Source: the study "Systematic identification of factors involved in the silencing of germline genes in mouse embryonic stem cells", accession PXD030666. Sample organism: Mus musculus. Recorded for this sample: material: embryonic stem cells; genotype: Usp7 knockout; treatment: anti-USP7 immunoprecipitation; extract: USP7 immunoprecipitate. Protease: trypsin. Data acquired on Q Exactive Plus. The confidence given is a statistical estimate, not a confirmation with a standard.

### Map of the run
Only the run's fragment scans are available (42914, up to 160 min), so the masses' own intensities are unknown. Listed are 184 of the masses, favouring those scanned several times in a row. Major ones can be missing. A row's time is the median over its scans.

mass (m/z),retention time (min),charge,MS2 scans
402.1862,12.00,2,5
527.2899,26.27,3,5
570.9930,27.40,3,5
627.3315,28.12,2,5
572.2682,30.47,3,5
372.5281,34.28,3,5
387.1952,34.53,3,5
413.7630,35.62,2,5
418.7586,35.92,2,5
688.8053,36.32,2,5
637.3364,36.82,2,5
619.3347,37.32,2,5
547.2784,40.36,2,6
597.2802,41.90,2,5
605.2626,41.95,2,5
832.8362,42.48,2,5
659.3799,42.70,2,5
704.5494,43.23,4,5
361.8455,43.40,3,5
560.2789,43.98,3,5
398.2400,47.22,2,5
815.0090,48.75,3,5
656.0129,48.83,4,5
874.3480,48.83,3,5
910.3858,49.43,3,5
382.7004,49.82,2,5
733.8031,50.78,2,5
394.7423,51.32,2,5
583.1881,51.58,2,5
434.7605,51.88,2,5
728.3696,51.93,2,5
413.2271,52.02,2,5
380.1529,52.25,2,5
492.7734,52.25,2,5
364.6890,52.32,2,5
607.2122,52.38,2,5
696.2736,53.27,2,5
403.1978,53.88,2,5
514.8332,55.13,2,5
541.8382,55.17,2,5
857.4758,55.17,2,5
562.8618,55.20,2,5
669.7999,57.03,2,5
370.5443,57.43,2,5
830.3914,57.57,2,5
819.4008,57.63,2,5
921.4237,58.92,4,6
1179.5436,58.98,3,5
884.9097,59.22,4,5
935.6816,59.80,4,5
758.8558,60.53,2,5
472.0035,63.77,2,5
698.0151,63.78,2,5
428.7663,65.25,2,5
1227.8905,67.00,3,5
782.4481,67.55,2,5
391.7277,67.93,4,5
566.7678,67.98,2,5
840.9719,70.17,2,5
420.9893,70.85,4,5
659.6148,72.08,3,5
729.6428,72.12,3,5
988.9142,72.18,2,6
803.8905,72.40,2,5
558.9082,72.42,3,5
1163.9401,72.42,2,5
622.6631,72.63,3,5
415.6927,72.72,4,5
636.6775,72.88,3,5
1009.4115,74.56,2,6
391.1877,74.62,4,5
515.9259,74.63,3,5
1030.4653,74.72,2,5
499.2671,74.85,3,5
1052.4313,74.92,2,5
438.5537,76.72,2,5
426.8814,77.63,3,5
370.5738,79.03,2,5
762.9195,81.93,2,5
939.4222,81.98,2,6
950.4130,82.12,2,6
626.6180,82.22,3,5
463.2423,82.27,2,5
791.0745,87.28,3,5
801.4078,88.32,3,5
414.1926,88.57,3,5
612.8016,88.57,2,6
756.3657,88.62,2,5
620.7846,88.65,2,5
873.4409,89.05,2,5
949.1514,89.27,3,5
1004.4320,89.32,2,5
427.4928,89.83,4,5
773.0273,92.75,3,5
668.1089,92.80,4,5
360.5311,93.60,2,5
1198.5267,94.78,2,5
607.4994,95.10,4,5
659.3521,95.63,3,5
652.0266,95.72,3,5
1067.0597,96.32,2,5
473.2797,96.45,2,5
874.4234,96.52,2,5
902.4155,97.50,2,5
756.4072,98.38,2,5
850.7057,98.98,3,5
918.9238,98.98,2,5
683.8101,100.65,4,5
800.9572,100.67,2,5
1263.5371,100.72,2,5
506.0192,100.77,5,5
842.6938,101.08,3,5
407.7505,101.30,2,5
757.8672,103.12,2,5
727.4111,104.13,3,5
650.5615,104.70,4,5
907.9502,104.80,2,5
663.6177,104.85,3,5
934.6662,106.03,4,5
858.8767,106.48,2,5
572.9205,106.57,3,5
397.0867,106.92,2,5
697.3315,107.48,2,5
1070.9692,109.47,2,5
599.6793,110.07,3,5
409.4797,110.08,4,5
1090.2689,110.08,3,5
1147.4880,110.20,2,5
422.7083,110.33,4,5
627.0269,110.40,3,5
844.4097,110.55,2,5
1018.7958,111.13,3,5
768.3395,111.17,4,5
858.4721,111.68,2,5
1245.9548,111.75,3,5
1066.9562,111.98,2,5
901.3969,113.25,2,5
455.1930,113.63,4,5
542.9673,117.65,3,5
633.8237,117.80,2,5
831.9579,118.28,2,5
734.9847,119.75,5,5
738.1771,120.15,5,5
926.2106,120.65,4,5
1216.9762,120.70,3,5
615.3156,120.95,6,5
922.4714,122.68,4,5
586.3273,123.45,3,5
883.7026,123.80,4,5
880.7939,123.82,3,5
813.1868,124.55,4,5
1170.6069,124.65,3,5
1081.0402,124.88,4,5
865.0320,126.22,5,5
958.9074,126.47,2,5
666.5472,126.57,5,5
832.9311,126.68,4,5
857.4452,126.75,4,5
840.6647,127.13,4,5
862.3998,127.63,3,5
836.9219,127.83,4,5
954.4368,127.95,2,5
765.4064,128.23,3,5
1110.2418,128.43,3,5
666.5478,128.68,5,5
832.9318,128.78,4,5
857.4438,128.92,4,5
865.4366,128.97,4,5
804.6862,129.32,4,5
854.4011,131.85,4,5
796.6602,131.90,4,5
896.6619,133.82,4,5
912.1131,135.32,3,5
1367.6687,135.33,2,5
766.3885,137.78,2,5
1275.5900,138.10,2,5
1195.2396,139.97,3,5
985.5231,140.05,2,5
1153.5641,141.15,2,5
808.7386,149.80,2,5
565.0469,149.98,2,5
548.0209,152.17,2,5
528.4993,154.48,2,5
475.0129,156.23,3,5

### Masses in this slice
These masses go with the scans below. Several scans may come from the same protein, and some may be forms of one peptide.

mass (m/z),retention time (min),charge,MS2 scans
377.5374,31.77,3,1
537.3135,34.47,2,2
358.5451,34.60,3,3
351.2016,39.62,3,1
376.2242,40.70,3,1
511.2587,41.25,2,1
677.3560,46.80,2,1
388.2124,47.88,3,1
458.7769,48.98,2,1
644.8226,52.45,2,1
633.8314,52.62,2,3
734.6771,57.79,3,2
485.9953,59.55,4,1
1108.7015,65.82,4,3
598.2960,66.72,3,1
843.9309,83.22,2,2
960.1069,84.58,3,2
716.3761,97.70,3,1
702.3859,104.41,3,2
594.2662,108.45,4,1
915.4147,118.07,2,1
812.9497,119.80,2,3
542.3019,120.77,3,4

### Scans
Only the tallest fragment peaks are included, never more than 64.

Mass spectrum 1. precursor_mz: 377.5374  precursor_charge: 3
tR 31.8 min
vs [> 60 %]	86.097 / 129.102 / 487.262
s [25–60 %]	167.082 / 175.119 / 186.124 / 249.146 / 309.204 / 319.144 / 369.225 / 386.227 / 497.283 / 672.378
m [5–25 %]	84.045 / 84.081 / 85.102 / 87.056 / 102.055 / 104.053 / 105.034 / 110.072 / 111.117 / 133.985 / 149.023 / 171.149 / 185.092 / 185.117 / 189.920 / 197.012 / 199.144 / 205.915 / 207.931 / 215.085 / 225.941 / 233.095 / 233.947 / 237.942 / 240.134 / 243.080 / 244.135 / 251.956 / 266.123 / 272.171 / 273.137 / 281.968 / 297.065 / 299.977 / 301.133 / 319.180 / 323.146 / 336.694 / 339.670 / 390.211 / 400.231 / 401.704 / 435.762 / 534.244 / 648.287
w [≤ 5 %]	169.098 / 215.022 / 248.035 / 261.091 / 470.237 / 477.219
Interpretation: EMVVGKPSQR [secure, 99%]
Fragment matches:
m/z 84.045: imm. E-18
m/z 84.081: imm. K-17
m/z 102.055: a1
m/z 104.053: imm. M
m/z 175.119: y1
m/z 233.095: a2
m/z 243.080: b2-18
m/z 244.135: y4^2+
m/z 261.091: b2
m/z 336.694: y6^2+
m/z 386.227: y7^2+
m/z 390.211: y3
m/z 435.762: y8^2+
m/z 470.237: y4-17
m/z 487.262: y4
m/z 672.378: y6
Likely co-fragmented peptide: HQGPGGNLPPR, charge 3, m/z 377.20; its peaks: b2 266.123, y2 272.171, b3 323.146, y3 369.225, b5 477.219, b6 534.244, b7 648.287

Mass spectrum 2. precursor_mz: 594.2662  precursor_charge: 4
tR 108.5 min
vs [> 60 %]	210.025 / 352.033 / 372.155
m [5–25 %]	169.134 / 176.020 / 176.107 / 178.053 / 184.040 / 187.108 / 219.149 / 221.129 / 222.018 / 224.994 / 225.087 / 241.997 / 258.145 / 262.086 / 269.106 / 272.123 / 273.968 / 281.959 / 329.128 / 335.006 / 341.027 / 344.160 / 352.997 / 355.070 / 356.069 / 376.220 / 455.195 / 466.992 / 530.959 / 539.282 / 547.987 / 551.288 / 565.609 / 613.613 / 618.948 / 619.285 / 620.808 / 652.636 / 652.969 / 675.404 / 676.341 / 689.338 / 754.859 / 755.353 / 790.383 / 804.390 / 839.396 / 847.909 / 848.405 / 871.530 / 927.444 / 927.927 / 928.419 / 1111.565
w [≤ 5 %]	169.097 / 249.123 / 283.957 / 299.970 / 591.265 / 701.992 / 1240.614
Interpretation: unknown
A peptide near this m/z would explain some peaks: GDVFTC[+57.0215]SVMHEALHNHYTQK, charge 4, m/z 594.27; its peaks: b3 272.123, y3 376.220, y4 539.282, y5 676.341, y6 790.383, y7 927.444, y9 1111.565, y10 1240.614

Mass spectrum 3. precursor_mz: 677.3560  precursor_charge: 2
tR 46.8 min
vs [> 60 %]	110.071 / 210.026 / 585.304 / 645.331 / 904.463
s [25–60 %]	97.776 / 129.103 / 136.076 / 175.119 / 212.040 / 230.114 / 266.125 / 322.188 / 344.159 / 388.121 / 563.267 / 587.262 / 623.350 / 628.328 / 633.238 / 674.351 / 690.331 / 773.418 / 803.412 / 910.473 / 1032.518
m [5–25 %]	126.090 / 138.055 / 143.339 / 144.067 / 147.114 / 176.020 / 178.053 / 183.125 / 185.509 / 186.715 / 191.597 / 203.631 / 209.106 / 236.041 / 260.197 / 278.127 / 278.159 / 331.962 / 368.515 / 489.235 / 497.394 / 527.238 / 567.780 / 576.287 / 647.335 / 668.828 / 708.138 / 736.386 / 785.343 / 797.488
Interpretation: IAHQTIANMQAR [secure, 99%]
Fragment matches:
m/z 110.071: imm. H
m/z 175.119: y1
m/z 322.188: b3
m/z 576.287: y10-18^2+
m/z 585.304: y10^2+
m/z 690.331: y6
m/z 803.412: y7
m/z 904.463: y8
m/z 1032.518: y9

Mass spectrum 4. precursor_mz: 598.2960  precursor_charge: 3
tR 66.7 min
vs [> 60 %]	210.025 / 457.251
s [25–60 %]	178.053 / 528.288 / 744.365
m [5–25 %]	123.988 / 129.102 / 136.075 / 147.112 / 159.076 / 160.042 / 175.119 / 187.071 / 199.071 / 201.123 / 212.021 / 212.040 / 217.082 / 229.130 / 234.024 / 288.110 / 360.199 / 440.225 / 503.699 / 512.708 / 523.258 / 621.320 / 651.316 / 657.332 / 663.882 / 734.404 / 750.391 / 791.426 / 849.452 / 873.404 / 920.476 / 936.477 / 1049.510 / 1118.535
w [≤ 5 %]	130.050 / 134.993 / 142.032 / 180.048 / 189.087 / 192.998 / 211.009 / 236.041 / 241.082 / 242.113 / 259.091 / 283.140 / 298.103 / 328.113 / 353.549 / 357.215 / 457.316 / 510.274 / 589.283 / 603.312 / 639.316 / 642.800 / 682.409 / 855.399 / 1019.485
Interpretation: KVEYTLGEESEAPGQR [secure, 99%]
Fragment matches:
m/z 136.075: imm. Y
m/z 159.076: int(GE-28)
m/z 175.119: y1
m/z 187.071: int(GE)
m/z 189.087: int(ES-28)
m/z 199.071: int(ES-18)
m/z 217.082: int(ES)
m/z 229.130: y4^2+
m/z 241.082: int(EE-18)
m/z 259.091: int(EE)
m/z 283.140: int(PGQ)
m/z 357.215: b3
m/z 360.199: y3
m/z 440.225: y4-17
m/z 457.251: y4
m/z 528.288: y5
m/z 603.312: b5-18
m/z 621.320: b5
m/z 639.316: y6-18
m/z 657.332: y6
m/z 734.404: b6
m/z 744.365: y7
m/z 791.426: b7
m/z 855.399: y8-18
m/z 873.404: y8
m/z 920.476: b8
m/z 1049.510: b9
m/z 1118.535: b10-18

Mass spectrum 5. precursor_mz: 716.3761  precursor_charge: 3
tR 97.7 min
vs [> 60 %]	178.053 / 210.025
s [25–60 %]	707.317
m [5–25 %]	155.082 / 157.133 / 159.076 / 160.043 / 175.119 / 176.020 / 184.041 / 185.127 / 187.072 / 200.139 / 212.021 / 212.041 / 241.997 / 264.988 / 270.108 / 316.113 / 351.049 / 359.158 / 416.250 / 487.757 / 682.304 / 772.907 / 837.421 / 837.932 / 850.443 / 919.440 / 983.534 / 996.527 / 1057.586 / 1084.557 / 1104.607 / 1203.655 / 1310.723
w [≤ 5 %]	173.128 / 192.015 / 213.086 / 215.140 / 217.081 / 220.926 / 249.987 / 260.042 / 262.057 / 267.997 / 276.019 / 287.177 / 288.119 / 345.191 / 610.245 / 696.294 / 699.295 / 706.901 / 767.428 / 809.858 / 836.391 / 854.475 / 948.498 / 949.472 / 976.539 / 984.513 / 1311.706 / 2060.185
Interpretation: GPPDGAQNVLLTESTLHPATK with an M+1 precursor [probable, 90%]
Fragment matches:
m/z 155.082: b2
m/z 416.250: y4
m/z 767.428: y7
m/z 836.391: b9
m/z 854.475: y8
m/z 949.472: b10
m/z 996.527: y19^2+
m/z 1084.557: y10
m/z 1310.723: y12

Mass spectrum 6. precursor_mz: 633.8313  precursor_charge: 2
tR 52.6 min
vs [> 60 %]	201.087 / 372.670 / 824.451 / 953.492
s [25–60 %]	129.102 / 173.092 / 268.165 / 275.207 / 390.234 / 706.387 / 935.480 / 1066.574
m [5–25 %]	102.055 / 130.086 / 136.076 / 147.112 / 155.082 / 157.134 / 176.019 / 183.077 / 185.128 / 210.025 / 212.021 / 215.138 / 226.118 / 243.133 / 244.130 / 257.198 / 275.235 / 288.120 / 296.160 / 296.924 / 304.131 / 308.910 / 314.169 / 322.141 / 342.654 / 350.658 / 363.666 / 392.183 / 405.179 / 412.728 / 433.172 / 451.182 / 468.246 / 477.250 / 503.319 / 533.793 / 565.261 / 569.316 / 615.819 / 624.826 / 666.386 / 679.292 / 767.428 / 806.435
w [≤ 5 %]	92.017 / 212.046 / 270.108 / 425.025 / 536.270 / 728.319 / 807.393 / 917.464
Interpretation: EAIEGTYIDKK [secure, 99%]
Fragment matches:
m/z 102.055: a1
m/z 129.102: y1-18
m/z 130.086: y1-17
m/z 136.076: imm. Y
m/z 147.112: y1
m/z 157.134: int(AI-28)
m/z 173.092: a2
m/z 183.077: b2-18
m/z 185.128: int(AI)
m/z 201.087: b2
m/z 215.138: int(IE-28)
m/z 243.133: int(IE)
m/z 244.130: int(DK)
m/z 257.198: y2-18
m/z 270.108: int(EGT-18)
m/z 275.207: y2
m/z 288.120: int(EGT)
m/z 296.160: b3-18
m/z 304.131: int(GTY-18)
m/z 314.169: b3
m/z 322.141: int(GTY)
m/z 390.234: y3
m/z 392.183: int(YID)
m/z 412.728: y7^2+
m/z 451.182: int(EGTY)
m/z 468.246: y8-18^2+
m/z 477.250: y8^2+
m/z 503.319: y4
m/z 533.793: y9^2+
m/z 569.316: y10^2+
m/z 624.826: prec-18^2+
m/z 666.386: y5
m/z 767.428: y6
m/z 806.435: y7-18
m/z 824.451: y7
m/z 935.480: y8-18
m/z 953.492: y8
m/z 1066.574: y9

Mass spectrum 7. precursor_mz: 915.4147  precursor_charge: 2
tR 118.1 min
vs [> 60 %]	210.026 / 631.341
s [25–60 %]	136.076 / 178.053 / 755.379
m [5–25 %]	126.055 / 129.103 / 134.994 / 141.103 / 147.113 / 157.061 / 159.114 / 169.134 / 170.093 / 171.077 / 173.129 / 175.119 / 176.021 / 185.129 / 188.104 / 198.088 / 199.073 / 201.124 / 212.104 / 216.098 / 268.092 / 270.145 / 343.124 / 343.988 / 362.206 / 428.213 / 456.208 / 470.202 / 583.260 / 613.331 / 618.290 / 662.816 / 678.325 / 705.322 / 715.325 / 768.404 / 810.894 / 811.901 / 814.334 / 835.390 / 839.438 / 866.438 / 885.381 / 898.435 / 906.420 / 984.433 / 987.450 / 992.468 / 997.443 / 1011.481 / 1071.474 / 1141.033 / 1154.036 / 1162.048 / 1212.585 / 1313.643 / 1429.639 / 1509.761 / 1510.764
Interpretation: AISEPNFSVAYANMC[+57.0215]R [probable, 85%]
Fragment matches:
m/z 136.076: imm. Y
m/z 175.119: y1
m/z 185.129: b2
m/z 715.325: y12^2+
m/z 814.334: y6
m/z 885.381: y7
m/z 906.420: prec-18^2+
m/z 984.433: y8
m/z 1071.474: y9
m/z 1429.639: y12

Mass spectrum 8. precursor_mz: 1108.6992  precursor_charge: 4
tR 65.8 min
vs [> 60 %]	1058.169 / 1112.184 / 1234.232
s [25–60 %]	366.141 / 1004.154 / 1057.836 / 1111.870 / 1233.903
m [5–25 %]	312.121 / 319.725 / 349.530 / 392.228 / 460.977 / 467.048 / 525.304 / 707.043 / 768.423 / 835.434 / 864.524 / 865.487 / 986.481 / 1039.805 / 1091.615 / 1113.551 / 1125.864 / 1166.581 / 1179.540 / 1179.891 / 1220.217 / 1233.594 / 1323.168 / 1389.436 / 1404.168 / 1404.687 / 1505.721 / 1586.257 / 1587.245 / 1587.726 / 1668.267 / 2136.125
Interpretation: not identified

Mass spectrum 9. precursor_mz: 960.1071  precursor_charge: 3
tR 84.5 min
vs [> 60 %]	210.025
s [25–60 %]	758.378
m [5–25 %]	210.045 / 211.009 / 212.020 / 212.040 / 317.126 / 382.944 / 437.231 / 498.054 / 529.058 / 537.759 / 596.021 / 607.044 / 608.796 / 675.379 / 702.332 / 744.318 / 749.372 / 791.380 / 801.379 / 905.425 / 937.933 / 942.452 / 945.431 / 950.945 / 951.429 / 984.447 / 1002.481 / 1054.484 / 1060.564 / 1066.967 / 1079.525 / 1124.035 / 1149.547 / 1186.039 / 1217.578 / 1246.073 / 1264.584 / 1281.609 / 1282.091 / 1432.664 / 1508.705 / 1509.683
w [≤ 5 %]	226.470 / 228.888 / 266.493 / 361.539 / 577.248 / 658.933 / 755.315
Interpretation: MGQAGSTISNSHAQPFDFPDDSQNAKK [probable, 90%]
Fragment matches:
m/z 317.126: b3
m/z 577.248: b12-18^2+
m/z 675.379: y6
m/z 905.425: y8
m/z 1002.481: y9
m/z 1066.967: y19^2+
m/z 1149.547: y10
m/z 1217.578: y22^2+
m/z 1246.073: y23^2+
m/z 1264.584: y11
m/z 1281.609: y24^2+
m/z 1508.705: y13

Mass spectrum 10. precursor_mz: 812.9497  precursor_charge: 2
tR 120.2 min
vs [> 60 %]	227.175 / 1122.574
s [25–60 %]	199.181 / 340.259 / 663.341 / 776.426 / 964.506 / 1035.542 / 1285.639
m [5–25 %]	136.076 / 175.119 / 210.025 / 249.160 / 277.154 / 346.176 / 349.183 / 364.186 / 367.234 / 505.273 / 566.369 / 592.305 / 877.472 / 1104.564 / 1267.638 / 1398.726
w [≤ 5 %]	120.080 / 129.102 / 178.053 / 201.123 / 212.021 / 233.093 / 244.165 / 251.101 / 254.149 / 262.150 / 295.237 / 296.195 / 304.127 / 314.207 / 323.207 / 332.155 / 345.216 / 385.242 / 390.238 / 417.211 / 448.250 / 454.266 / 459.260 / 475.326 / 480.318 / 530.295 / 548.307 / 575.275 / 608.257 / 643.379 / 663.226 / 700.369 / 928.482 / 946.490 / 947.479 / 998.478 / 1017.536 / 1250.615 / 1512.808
Interpretation: LLIYSASTLASGVSSR [secure, 99%]
Fragment matches:
m/z 136.076: imm. Y
m/z 175.119: y1
m/z 199.181: a2
m/z 227.175: b2
m/z 233.093: int(YS-18)
m/z 249.160: int(IY-28)
m/z 251.101: int(YS)
m/z 262.150: y2
m/z 277.154: int(IY)
m/z 332.155: y3-17
m/z 340.259: b3
m/z 346.176: int(IYS-18)
m/z 349.183: y3
m/z 364.186: int(IYS)
m/z 390.238: int(LIY)
m/z 448.250: y4
m/z 505.273: y5
m/z 575.275: y6-17
m/z 592.305: y6
m/z 643.379: b6-18
m/z 663.341: y7
m/z 776.426: y8
m/z 877.472: y9
m/z 946.490: y10-18
m/z 947.479: y10-17
m/z 964.506: y10
m/z 1017.536: y11-18
m/z 1035.542: y11
m/z 1104.564: y12-18
m/z 1122.574: y12
m/z 1267.638: y13-18
m/z 1285.639: y13
m/z 1398.726: y14

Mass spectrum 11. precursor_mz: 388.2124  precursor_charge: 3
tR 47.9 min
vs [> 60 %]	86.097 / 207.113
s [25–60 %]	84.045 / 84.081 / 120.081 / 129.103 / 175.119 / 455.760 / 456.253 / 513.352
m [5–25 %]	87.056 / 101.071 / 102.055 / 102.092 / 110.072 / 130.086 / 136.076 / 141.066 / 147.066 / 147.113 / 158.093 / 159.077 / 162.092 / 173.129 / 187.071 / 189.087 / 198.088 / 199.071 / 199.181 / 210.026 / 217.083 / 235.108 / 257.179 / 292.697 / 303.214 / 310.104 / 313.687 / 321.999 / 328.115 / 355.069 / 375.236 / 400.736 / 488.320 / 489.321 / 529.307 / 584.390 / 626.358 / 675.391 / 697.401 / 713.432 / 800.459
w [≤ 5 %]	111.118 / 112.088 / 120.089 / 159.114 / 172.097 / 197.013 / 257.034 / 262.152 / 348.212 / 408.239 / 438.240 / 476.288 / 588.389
Interpretation: SFQSEAPLKR [secure, 99%]
Fragment matches:
m/z 84.045: imm. E-18
m/z 84.081: imm. K-17
m/z 86.097: imm. L/I
m/z 101.071: imm. Q
m/z 102.055: imm. E
m/z 112.088: imm. R-17
m/z 120.081: imm. F
m/z 158.093: y1-17
m/z 175.119: y1
m/z 189.087: int(SE-28)
m/z 199.071: int(SE-18)
m/z 207.113: a2
m/z 217.083: int(SE)
m/z 235.108: b2
m/z 257.179: y4^2+
m/z 292.697: y5^2+
m/z 303.214: y2
m/z 348.212: y6-18^2+
m/z 400.736: y7^2+
m/z 455.760: y8-18^2+
m/z 456.253: y8-17^2+
m/z 513.352: y4
m/z 584.390: y5
m/z 713.432: y6
m/z 800.459: y7

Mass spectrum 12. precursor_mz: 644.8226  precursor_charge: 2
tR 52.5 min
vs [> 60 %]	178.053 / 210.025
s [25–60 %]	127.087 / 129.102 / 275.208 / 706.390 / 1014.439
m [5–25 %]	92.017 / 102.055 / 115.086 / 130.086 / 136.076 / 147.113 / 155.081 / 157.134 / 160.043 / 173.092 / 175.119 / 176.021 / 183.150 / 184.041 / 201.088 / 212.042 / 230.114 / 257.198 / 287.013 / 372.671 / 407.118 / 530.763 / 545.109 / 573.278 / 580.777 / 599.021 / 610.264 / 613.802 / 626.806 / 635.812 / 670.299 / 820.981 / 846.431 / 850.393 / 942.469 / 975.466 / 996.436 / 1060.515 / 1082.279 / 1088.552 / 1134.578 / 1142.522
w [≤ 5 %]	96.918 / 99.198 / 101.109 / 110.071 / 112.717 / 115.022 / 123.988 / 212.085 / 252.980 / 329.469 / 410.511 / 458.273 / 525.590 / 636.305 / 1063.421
Against scan 6, this peptide measures about 21.98 Da heavier. Recurring here: that scan's b2, y1 and y2. Shifted by that mass: that scan's y7 to 846.431, y8 to 975.466, y9 to 1088.552.
Interpretation: EAIEGTYIDKK with a sodium ion in place of a proton (+21.982 Da); the site is not settled [probable, 90%]
Fragment matches:
m/z 101.109: imm. K
m/z 102.055: a1
m/z 129.102: y1-18
m/z 130.086: y1-17
m/z 136.076: imm. Y
m/z 147.113: y1
m/z 173.092: a2
m/z 201.088: b2
m/z 257.198: y2-18
m/z 275.208: y2
m/z 635.812: prec-18^2+
m/z 636.305: prec-17^2+
m/z 846.431: y7
m/z 975.466: y8
m/z 996.436: b9-18
m/z 1014.439: b9
m/z 1088.552: y9
m/z 1142.522: b10

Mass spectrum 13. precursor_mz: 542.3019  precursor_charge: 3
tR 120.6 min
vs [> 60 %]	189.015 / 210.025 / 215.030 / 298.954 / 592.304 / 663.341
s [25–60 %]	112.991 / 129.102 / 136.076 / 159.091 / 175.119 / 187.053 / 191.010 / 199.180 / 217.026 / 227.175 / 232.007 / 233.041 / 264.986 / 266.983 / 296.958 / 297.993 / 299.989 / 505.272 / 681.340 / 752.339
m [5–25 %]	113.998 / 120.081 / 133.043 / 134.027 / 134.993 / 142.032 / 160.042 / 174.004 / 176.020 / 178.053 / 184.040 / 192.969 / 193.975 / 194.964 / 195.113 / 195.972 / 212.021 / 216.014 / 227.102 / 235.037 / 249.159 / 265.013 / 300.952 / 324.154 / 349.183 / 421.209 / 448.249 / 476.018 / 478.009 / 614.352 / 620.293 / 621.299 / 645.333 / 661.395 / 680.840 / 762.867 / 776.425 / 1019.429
Same neutral mass as scan 10, in a different charge state and at about the same time. Recurring here: scan 10's b2, y1, y3, y4, y5, y6, y7 and y8.
Interpretation: LLIYSASTLASGVSSR [secure, 99%]
Fragment matches:
m/z 136.076: imm. Y
m/z 175.119: y1
m/z 199.180: a2
m/z 227.175: b2
m/z 349.183: y3
m/z 448.249: y4
m/z 505.272: y5
m/z 592.304: y6
m/z 645.333: y7-18
m/z 661.395: b6
m/z 663.341: y7
m/z 776.425: y8

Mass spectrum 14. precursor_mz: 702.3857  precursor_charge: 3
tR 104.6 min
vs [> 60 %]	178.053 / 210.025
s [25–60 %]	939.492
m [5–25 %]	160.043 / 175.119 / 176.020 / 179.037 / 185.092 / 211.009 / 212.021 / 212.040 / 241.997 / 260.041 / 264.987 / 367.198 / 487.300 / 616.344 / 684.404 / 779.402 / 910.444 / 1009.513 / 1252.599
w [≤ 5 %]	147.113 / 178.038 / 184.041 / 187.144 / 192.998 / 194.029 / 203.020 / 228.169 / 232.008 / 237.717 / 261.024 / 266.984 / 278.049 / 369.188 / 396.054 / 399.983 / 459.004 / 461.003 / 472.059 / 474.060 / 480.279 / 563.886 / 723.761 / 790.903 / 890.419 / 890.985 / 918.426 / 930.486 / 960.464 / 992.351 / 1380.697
Interpretation: VKPSISIKDQVMYEALQR [secure, 99%]
Fragment matches:
m/z 175.119: y1
m/z 228.169: b2
m/z 487.300: y4
m/z 616.344: y5
m/z 779.402: y6
m/z 790.903: y13^2+
m/z 910.444: y7
m/z 930.486: y16-18^2+
m/z 939.492: y16^2+
m/z 1009.513: y8
m/z 1252.599: y10
m/z 1380.697: y11

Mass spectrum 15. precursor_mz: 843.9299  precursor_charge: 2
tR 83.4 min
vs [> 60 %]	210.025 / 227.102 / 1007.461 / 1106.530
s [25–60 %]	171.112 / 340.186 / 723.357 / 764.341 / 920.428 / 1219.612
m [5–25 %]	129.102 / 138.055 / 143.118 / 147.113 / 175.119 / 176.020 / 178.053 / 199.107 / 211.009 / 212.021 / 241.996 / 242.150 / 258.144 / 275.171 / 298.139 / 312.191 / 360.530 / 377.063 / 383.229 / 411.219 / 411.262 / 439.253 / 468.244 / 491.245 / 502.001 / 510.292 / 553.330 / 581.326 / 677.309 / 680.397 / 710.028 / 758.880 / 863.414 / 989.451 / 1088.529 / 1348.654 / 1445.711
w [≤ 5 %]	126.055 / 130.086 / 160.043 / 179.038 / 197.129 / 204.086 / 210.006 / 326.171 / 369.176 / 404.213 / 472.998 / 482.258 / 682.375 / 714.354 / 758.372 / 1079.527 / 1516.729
Interpretation: VAAPEIVSGVSGESEQK [secure, 99%]
Fragment matches:
m/z 129.102: y1-18
m/z 130.086: y1-17
m/z 143.118: a2
m/z 147.113: y1
m/z 171.112: b2
m/z 199.107: int(PE-28)
m/z 227.102: int(PE)
m/z 242.150: b3
m/z 258.144: y2-17
m/z 275.171: y2
m/z 298.139: int(APE)
m/z 340.186: int(PEI)
m/z 369.176: int(AAPE)
m/z 404.213: y3
m/z 439.253: int(PEIV)
m/z 468.244: b5
m/z 491.245: y4
m/z 553.330: a6
m/z 581.326: b6
m/z 677.309: y6
m/z 680.397: b7
m/z 714.354: y14-18^2+
m/z 723.357: y14^2+
m/z 758.880: y15^2+
m/z 764.341: y7
m/z 863.414: y8
m/z 920.428: y9
m/z 989.451: y10-18
m/z 1007.461: y10
m/z 1088.529: y11-18
m/z 1106.530: y11
m/z 1219.612: y12
m/z 1348.654: y13
m/z 1445.711: y14

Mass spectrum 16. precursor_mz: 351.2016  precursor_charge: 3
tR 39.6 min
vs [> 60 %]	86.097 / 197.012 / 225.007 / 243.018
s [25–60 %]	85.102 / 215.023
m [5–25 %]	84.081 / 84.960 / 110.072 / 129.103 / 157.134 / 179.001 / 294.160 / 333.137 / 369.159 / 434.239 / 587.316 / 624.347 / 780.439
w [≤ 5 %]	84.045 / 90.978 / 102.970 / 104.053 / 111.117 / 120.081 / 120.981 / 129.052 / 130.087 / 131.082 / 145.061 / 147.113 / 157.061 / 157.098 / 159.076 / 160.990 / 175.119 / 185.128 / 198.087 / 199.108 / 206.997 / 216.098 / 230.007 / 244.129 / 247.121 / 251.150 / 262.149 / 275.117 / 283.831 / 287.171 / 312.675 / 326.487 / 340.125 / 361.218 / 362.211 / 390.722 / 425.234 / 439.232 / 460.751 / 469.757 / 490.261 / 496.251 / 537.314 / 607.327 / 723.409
Interpretation: LASGVSSRFK [secure, 99%]
Fragment matches:
m/z 84.081: imm. K-17
m/z 86.097: imm. L/I
m/z 120.081: imm. F
m/z 129.103: y1-18
m/z 130.087: y1-17
m/z 147.113: y1
m/z 157.134: a2
m/z 185.128: b2
m/z 198.087: int(ASG-18)
m/z 216.098: int(ASG)
m/z 244.129: int(SGV)
m/z 312.675: y5^2+
m/z 362.211: y6^2+
m/z 390.722: y7^2+
m/z 425.234: y8-18^2+
m/z 434.239: y8^2+
m/z 460.751: y9-18^2+
m/z 469.757: y9^2+
m/z 537.314: y4
m/z 624.347: y5
m/z 723.409: y6
m/z 780.439: y7

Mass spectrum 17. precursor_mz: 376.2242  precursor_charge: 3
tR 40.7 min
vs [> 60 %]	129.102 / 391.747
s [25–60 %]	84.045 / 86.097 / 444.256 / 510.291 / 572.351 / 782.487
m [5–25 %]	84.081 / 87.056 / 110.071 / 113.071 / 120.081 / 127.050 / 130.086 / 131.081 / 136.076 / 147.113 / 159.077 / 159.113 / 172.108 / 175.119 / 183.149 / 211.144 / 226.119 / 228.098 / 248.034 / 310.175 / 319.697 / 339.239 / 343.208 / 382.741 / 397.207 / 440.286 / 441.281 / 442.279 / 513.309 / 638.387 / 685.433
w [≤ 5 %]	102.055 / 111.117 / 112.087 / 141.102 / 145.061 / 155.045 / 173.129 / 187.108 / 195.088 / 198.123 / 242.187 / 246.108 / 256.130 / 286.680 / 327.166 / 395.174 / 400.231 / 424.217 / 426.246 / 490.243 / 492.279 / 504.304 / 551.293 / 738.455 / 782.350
Interpretation: TGSVPLKTPAR [secure, 99%]
Fragment matches:
m/z 84.081: imm. K-17
m/z 86.097: imm. L/I
m/z 112.087: imm. R-17
m/z 127.050: int(GS-18)
m/z 131.081: a2
m/z 145.061: int(GS)
m/z 159.077: b2
m/z 159.113: int(SV-28)
m/z 172.108: y3^2+
m/z 175.119: y1
m/z 183.149: int(PL-28)
m/z 187.108: int(SV)
m/z 211.144: int(PL)
m/z 228.098: b3-18
m/z 242.187: int(LK)
m/z 246.108: b3
m/z 286.680: y5^2+
m/z 327.166: b4-18
m/z 339.239: int(PLK)
m/z 343.208: y3
m/z 382.741: y7-18^2+
m/z 391.747: y7^2+
m/z 424.217: b5-18
m/z 426.246: y4-18
m/z 440.286: int(PLKT)
m/z 441.281: y8^2+
m/z 444.256: y4
m/z 504.304: y10-18^2+
m/z 513.309: y10^2+
m/z 572.351: y5
m/z 685.433: y6
m/z 782.487: y7

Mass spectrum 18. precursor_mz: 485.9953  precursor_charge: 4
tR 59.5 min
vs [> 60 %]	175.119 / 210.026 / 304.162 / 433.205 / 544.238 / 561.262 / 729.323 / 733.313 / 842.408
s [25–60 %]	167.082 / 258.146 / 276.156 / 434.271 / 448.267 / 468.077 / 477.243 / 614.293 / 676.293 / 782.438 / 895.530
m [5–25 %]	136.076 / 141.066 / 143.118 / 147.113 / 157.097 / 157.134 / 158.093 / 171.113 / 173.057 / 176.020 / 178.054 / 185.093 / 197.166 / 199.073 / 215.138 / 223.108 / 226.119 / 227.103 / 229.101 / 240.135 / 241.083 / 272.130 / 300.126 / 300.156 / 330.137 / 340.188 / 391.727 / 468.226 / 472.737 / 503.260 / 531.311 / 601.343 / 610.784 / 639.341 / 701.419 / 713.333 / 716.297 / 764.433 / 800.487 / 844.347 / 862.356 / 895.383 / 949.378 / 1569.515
Interpretation: KKPEIEGLPSEGDQEER [secure, 99%]
Fragment matches:
m/z 143.118: int(GL-28)
m/z 157.097: int(PS-28)
m/z 158.093: y1-17
m/z 167.082: int(PS-18)
m/z 171.113: int(GL)
m/z 173.057: int(GD)
m/z 175.119: y1
m/z 185.093: int(PS)
m/z 227.103: int(PE)
m/z 272.130: y4-18^2+
m/z 300.156: int(IEG)
m/z 304.162: y2
m/z 330.137: y5-17^2+
m/z 340.188: int(PEI)
m/z 391.727: b7^2+
m/z 433.205: y3
m/z 448.267: b8^2+
m/z 531.311: b10-18^2+
m/z 544.238: y4-17
m/z 561.262: y4
m/z 676.293: y5
m/z 733.313: y6
m/z 764.433: b7-18
m/z 782.438: b7
m/z 844.347: y7-18
m/z 862.356: y7
m/z 895.530: b8
m/z 949.378: y8

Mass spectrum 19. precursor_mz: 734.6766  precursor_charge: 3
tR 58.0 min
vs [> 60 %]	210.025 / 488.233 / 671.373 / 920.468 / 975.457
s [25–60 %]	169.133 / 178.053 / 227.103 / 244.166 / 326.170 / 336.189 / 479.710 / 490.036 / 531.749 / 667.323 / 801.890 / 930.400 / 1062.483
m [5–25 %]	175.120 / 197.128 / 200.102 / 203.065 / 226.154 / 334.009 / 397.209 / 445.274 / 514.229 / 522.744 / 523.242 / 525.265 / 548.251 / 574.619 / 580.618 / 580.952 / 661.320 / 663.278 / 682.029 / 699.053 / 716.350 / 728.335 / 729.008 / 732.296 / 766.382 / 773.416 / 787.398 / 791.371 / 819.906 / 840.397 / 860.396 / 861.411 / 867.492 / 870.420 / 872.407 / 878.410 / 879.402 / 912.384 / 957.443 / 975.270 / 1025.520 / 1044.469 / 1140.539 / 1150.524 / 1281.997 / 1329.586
Interpretation: SDPYHATTGPLSPSKDC[+57.0215]GSPK [secure, 99%]
Fragment matches:
m/z 203.065: b2
m/z 226.154: y2-18
m/z 244.166: y2
m/z 488.233: y9^2+
m/z 514.229: b10^2+
m/z 522.744: y10-18^2+
m/z 523.242: y10-17^2+
m/z 531.749: y10^2+
m/z 548.251: y5
m/z 663.278: y6
m/z 667.323: y19^3+
m/z 729.008: prec-17^3+
m/z 766.382: y15^2+
m/z 791.371: y7
m/z 801.890: y16^2+
m/z 860.396: y8-18
m/z 861.411: y17-18^2+
m/z 870.420: y17^2+
m/z 878.410: y8
m/z 912.384: b9-18
m/z 930.400: b9
m/z 957.443: y9-18
m/z 975.457: y9
m/z 1044.469: y10-18
m/z 1062.483: y10
m/z 1140.539: b11

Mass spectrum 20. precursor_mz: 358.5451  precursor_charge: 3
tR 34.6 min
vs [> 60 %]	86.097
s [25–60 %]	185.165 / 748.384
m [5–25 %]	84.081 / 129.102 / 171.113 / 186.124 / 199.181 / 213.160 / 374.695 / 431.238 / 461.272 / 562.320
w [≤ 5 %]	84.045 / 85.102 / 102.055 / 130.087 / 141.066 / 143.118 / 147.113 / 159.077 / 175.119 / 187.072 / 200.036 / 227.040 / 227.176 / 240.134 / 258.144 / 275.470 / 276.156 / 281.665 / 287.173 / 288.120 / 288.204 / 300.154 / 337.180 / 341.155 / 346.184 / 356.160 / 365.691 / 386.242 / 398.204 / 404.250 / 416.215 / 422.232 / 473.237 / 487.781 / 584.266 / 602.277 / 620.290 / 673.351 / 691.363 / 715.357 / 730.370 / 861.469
Interpretation: VLLGETGKEK [secure, 99%]
Fragment matches:
m/z 84.045: imm. E-18
m/z 84.081: imm. K-17
m/z 86.097: imm. L/I
m/z 102.055: imm. E
m/z 129.102: y1-18
m/z 130.087: y1-17
m/z 141.066: int(TG-18)
m/z 143.118: int(LG-28)
m/z 147.113: y1
m/z 159.077: int(TG)
m/z 171.113: int(LG)
m/z 185.165: a2
m/z 186.124: int(GK)
m/z 187.072: int(GE)
m/z 199.181: int(LL-28)
m/z 213.160: b2
m/z 227.176: int(LL)
m/z 258.144: y2-18
m/z 276.156: y2
m/z 281.665: y5^2+
m/z 287.173: int(TGK)
m/z 288.120: int(GET)
m/z 300.154: int(LGE)
m/z 337.180: y6-18^2+
m/z 346.184: y6^2+
m/z 365.691: y7-18^2+
m/z 374.695: y7^2+
m/z 386.242: y3-18
m/z 404.250: y3
m/z 416.215: int(ETGK)
m/z 422.232: y8-18^2+
m/z 431.238: y8^2+
m/z 461.272: y4
m/z 487.781: y9^2+
m/z 562.320: y5
m/z 673.351: y6-18
m/z 691.363: y6
m/z 730.370: y7-18
m/z 748.384: y7
m/z 861.469: y8

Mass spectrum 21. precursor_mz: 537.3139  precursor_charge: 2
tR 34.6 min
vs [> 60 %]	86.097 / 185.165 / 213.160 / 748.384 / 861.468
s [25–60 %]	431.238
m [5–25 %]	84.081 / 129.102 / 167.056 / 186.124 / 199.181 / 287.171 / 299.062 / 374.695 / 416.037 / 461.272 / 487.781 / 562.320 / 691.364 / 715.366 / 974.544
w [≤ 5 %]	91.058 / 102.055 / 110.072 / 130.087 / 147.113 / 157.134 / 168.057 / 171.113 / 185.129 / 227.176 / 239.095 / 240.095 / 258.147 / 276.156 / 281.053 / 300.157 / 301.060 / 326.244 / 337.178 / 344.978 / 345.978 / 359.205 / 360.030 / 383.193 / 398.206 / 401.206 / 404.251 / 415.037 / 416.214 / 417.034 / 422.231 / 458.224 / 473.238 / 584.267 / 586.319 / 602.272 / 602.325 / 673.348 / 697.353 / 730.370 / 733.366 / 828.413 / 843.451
The same neutral mass as scan 20, at another charge and at about the same time. The peaks in common include scan 20's y4, y5, y6, y7, y7^2+, y8, y8^2+ and y9^2+.
Interpretation: VLLGETGKEK [secure, 99%]
Fragment matches:
m/z 84.081: imm. K-17
m/z 86.097: imm. L/I
m/z 102.055: imm. E
m/z 129.102: y1-18
m/z 130.087: y1-17
m/z 147.113: y1
m/z 171.113: int(LG)
m/z 185.165: a2
m/z 186.124: int(GK)
m/z 199.181: int(LL-28)
m/z 213.160: b2
m/z 227.176: int(LL)
m/z 258.147: y2-18
m/z 276.156: y2
m/z 287.171: int(TGK)
m/z 300.157: int(LGE)
m/z 326.244: b3
m/z 337.178: y6-18^2+
m/z 374.695: y7^2+
m/z 401.206: int(LGET)
m/z 404.251: y3
m/z 416.214: int(ETGK)
m/z 422.231: y8-18^2+
m/z 431.238: y8^2+
m/z 461.272: y4
m/z 487.781: y9^2+
m/z 562.320: y5
m/z 673.348: y6-18
m/z 691.364: y6
m/z 730.370: y7-18
m/z 748.384: y7
m/z 843.451: y8-18
m/z 861.468: y8
m/z 974.544: y9

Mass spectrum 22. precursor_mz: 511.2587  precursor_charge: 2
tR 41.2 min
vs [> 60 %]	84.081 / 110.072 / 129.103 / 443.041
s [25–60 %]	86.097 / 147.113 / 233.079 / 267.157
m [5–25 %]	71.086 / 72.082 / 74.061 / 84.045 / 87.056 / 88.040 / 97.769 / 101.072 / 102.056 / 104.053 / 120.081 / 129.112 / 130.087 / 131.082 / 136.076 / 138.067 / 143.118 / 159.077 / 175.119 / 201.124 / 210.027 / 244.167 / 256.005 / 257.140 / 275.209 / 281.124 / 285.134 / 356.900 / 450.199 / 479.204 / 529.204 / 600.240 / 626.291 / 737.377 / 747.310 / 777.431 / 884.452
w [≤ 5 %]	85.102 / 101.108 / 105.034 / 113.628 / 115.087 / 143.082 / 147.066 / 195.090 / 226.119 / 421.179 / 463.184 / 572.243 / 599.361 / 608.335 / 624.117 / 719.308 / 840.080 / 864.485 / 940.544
Interpretation: HFEDAFKK [secure, 99%]
Fragment matches:
m/z 84.045: imm. E-18
m/z 84.081: imm. K-17
m/z 88.040: imm. D
m/z 101.108: imm. K
m/z 102.056: imm. E
m/z 110.072: imm. H
m/z 120.081: imm. F
m/z 129.103: y1-18
m/z 130.087: y1-17
m/z 147.113: y1
m/z 257.140: a2
m/z 275.209: y2
m/z 285.134: b2
m/z 463.184: int(FEDA)
m/z 529.204: b4
m/z 572.243: a5
m/z 600.240: b5
m/z 608.335: y5
m/z 737.377: y6
m/z 747.310: b6
m/z 884.452: y7

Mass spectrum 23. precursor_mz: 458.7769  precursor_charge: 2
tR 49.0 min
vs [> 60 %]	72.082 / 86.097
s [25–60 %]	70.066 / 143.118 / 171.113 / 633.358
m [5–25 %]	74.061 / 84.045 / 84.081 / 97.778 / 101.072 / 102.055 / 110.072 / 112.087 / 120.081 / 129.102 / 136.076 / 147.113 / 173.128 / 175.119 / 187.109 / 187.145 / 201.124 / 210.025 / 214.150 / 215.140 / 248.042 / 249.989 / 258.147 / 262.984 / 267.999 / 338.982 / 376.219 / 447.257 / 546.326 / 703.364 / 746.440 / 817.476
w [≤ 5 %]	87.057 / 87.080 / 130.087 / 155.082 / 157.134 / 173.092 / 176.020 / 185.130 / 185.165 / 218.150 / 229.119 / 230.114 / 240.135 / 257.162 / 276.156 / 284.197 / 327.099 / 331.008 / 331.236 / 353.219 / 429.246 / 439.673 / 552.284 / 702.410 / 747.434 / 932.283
Interpretation: VALSVATQK [secure, 99%]
Fragment matches:
m/z 72.082: imm. V
m/z 74.061: imm. T
m/z 84.045: imm. Q-17
m/z 84.081: imm. K-17
m/z 86.097: imm. L/I
m/z 101.072: imm. Q
m/z 129.102: y1-18
m/z 130.087: y1-17
m/z 143.118: a2
m/z 147.113: y1
m/z 155.082: int(AT-18)
m/z 157.134: int(AL-28)
m/z 171.113: b2
m/z 173.092: int(AT)
m/z 173.128: int(LS-28)
m/z 185.130: int(AL)
m/z 187.109: int(SV)
m/z 201.124: int(LS)
m/z 230.114: int(TQ)
m/z 257.162: y2-18
m/z 258.147: y2-17
m/z 284.197: b3
m/z 353.219: b4-18
m/z 376.219: y3
m/z 429.246: y4-18
m/z 447.257: y4
m/z 546.326: y5
m/z 633.358: y6
m/z 746.440: y7
m/z 817.476: y8

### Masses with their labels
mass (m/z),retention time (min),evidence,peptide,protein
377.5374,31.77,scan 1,EMVVGKPSQR,Ccp110
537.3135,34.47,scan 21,VLLGETGKEK,Rps11
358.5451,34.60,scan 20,VLLGETGKEK,Rps11
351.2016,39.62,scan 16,LASGVSSRFK,-
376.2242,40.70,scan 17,TGSVPLKTPAR,Nvl
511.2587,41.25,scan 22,HFEDAFKK,Nvl
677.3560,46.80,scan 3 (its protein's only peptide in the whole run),IAHQTIANMQAR,Cep290 (rests on one peptide)
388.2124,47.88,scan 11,SFQSEAPLKR,Ccp110
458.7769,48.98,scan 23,VALSVATQK,Ccp110
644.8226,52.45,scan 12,"EAIEGTYIDKK plus a sodium ion in place of a proton (+21.982 Da), site not determined",Rps11
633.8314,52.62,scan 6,EAIEGTYIDKK,Rps11
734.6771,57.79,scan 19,SDPYHATTGPLSPSKDC[+57.0215]GSPK,Gja1
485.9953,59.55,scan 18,KKPEIEGLPSEGDQEER,Nvl
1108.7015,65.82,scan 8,unlabelled,-
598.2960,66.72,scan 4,KVEYTLGEESEAPGQR,Eif4g1
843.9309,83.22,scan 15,VAAPEIVSGVSGESEQK,Nvl
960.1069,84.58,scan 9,MGQAGSTISNSHAQPFDFPDDSQNAKK,Gja1
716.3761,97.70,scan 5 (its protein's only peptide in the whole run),GPPDGAQNVLLTESTLHPATK with an M+1 precursor,Cep20 (rests on one peptide)
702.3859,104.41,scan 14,VKPSISIKDQVMYEALQR,Nvl
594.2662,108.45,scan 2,unlabelled,-
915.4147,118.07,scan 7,AISEPNFSVAYANMC[+57.0215]R,Eif4g1
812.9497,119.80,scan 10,LLIYSASTLASGVSSR,-
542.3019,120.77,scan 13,LLIYSASTLASGVSSR,-

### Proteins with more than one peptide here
- Scans 1, 11 and 23: 3 peptides of Centriolar coiled-coil protein of 110 kDa (Ccp110, Q7TSH4). These scans cover residues 450-459, 828-837 and 901-909 of its 1004 residues.
- Scans 4 and 7: 2 peptides of Eukaryotic translation initiation factor 4 gamma 1 (Eif4g1, Q6NZJ6). These scans cover residues 809-824 and 1421-1436 of its 1600 residues.
- Scans 6, 12, 20 and 21: 2 peptides of Small ribosomal subunit protein uS17 (Rps11, P62281). These scans cover residues 23-32 and 49-59 of its 158 residues.
- Scans 9 and 19: 2 peptides of Gap junction alpha-1 protein (Gja1, P23242). These scans cover residues 244-264 and 320-346 of its 382 residues.
- Scans 14, 15, 17, 18 and 22: 5 peptides of Nuclear valosin-containing protein-like (Nvl, Q9DBY8). These scans cover residues 156-166, 328-344, 498-514 and 826-851 of its 855 residues.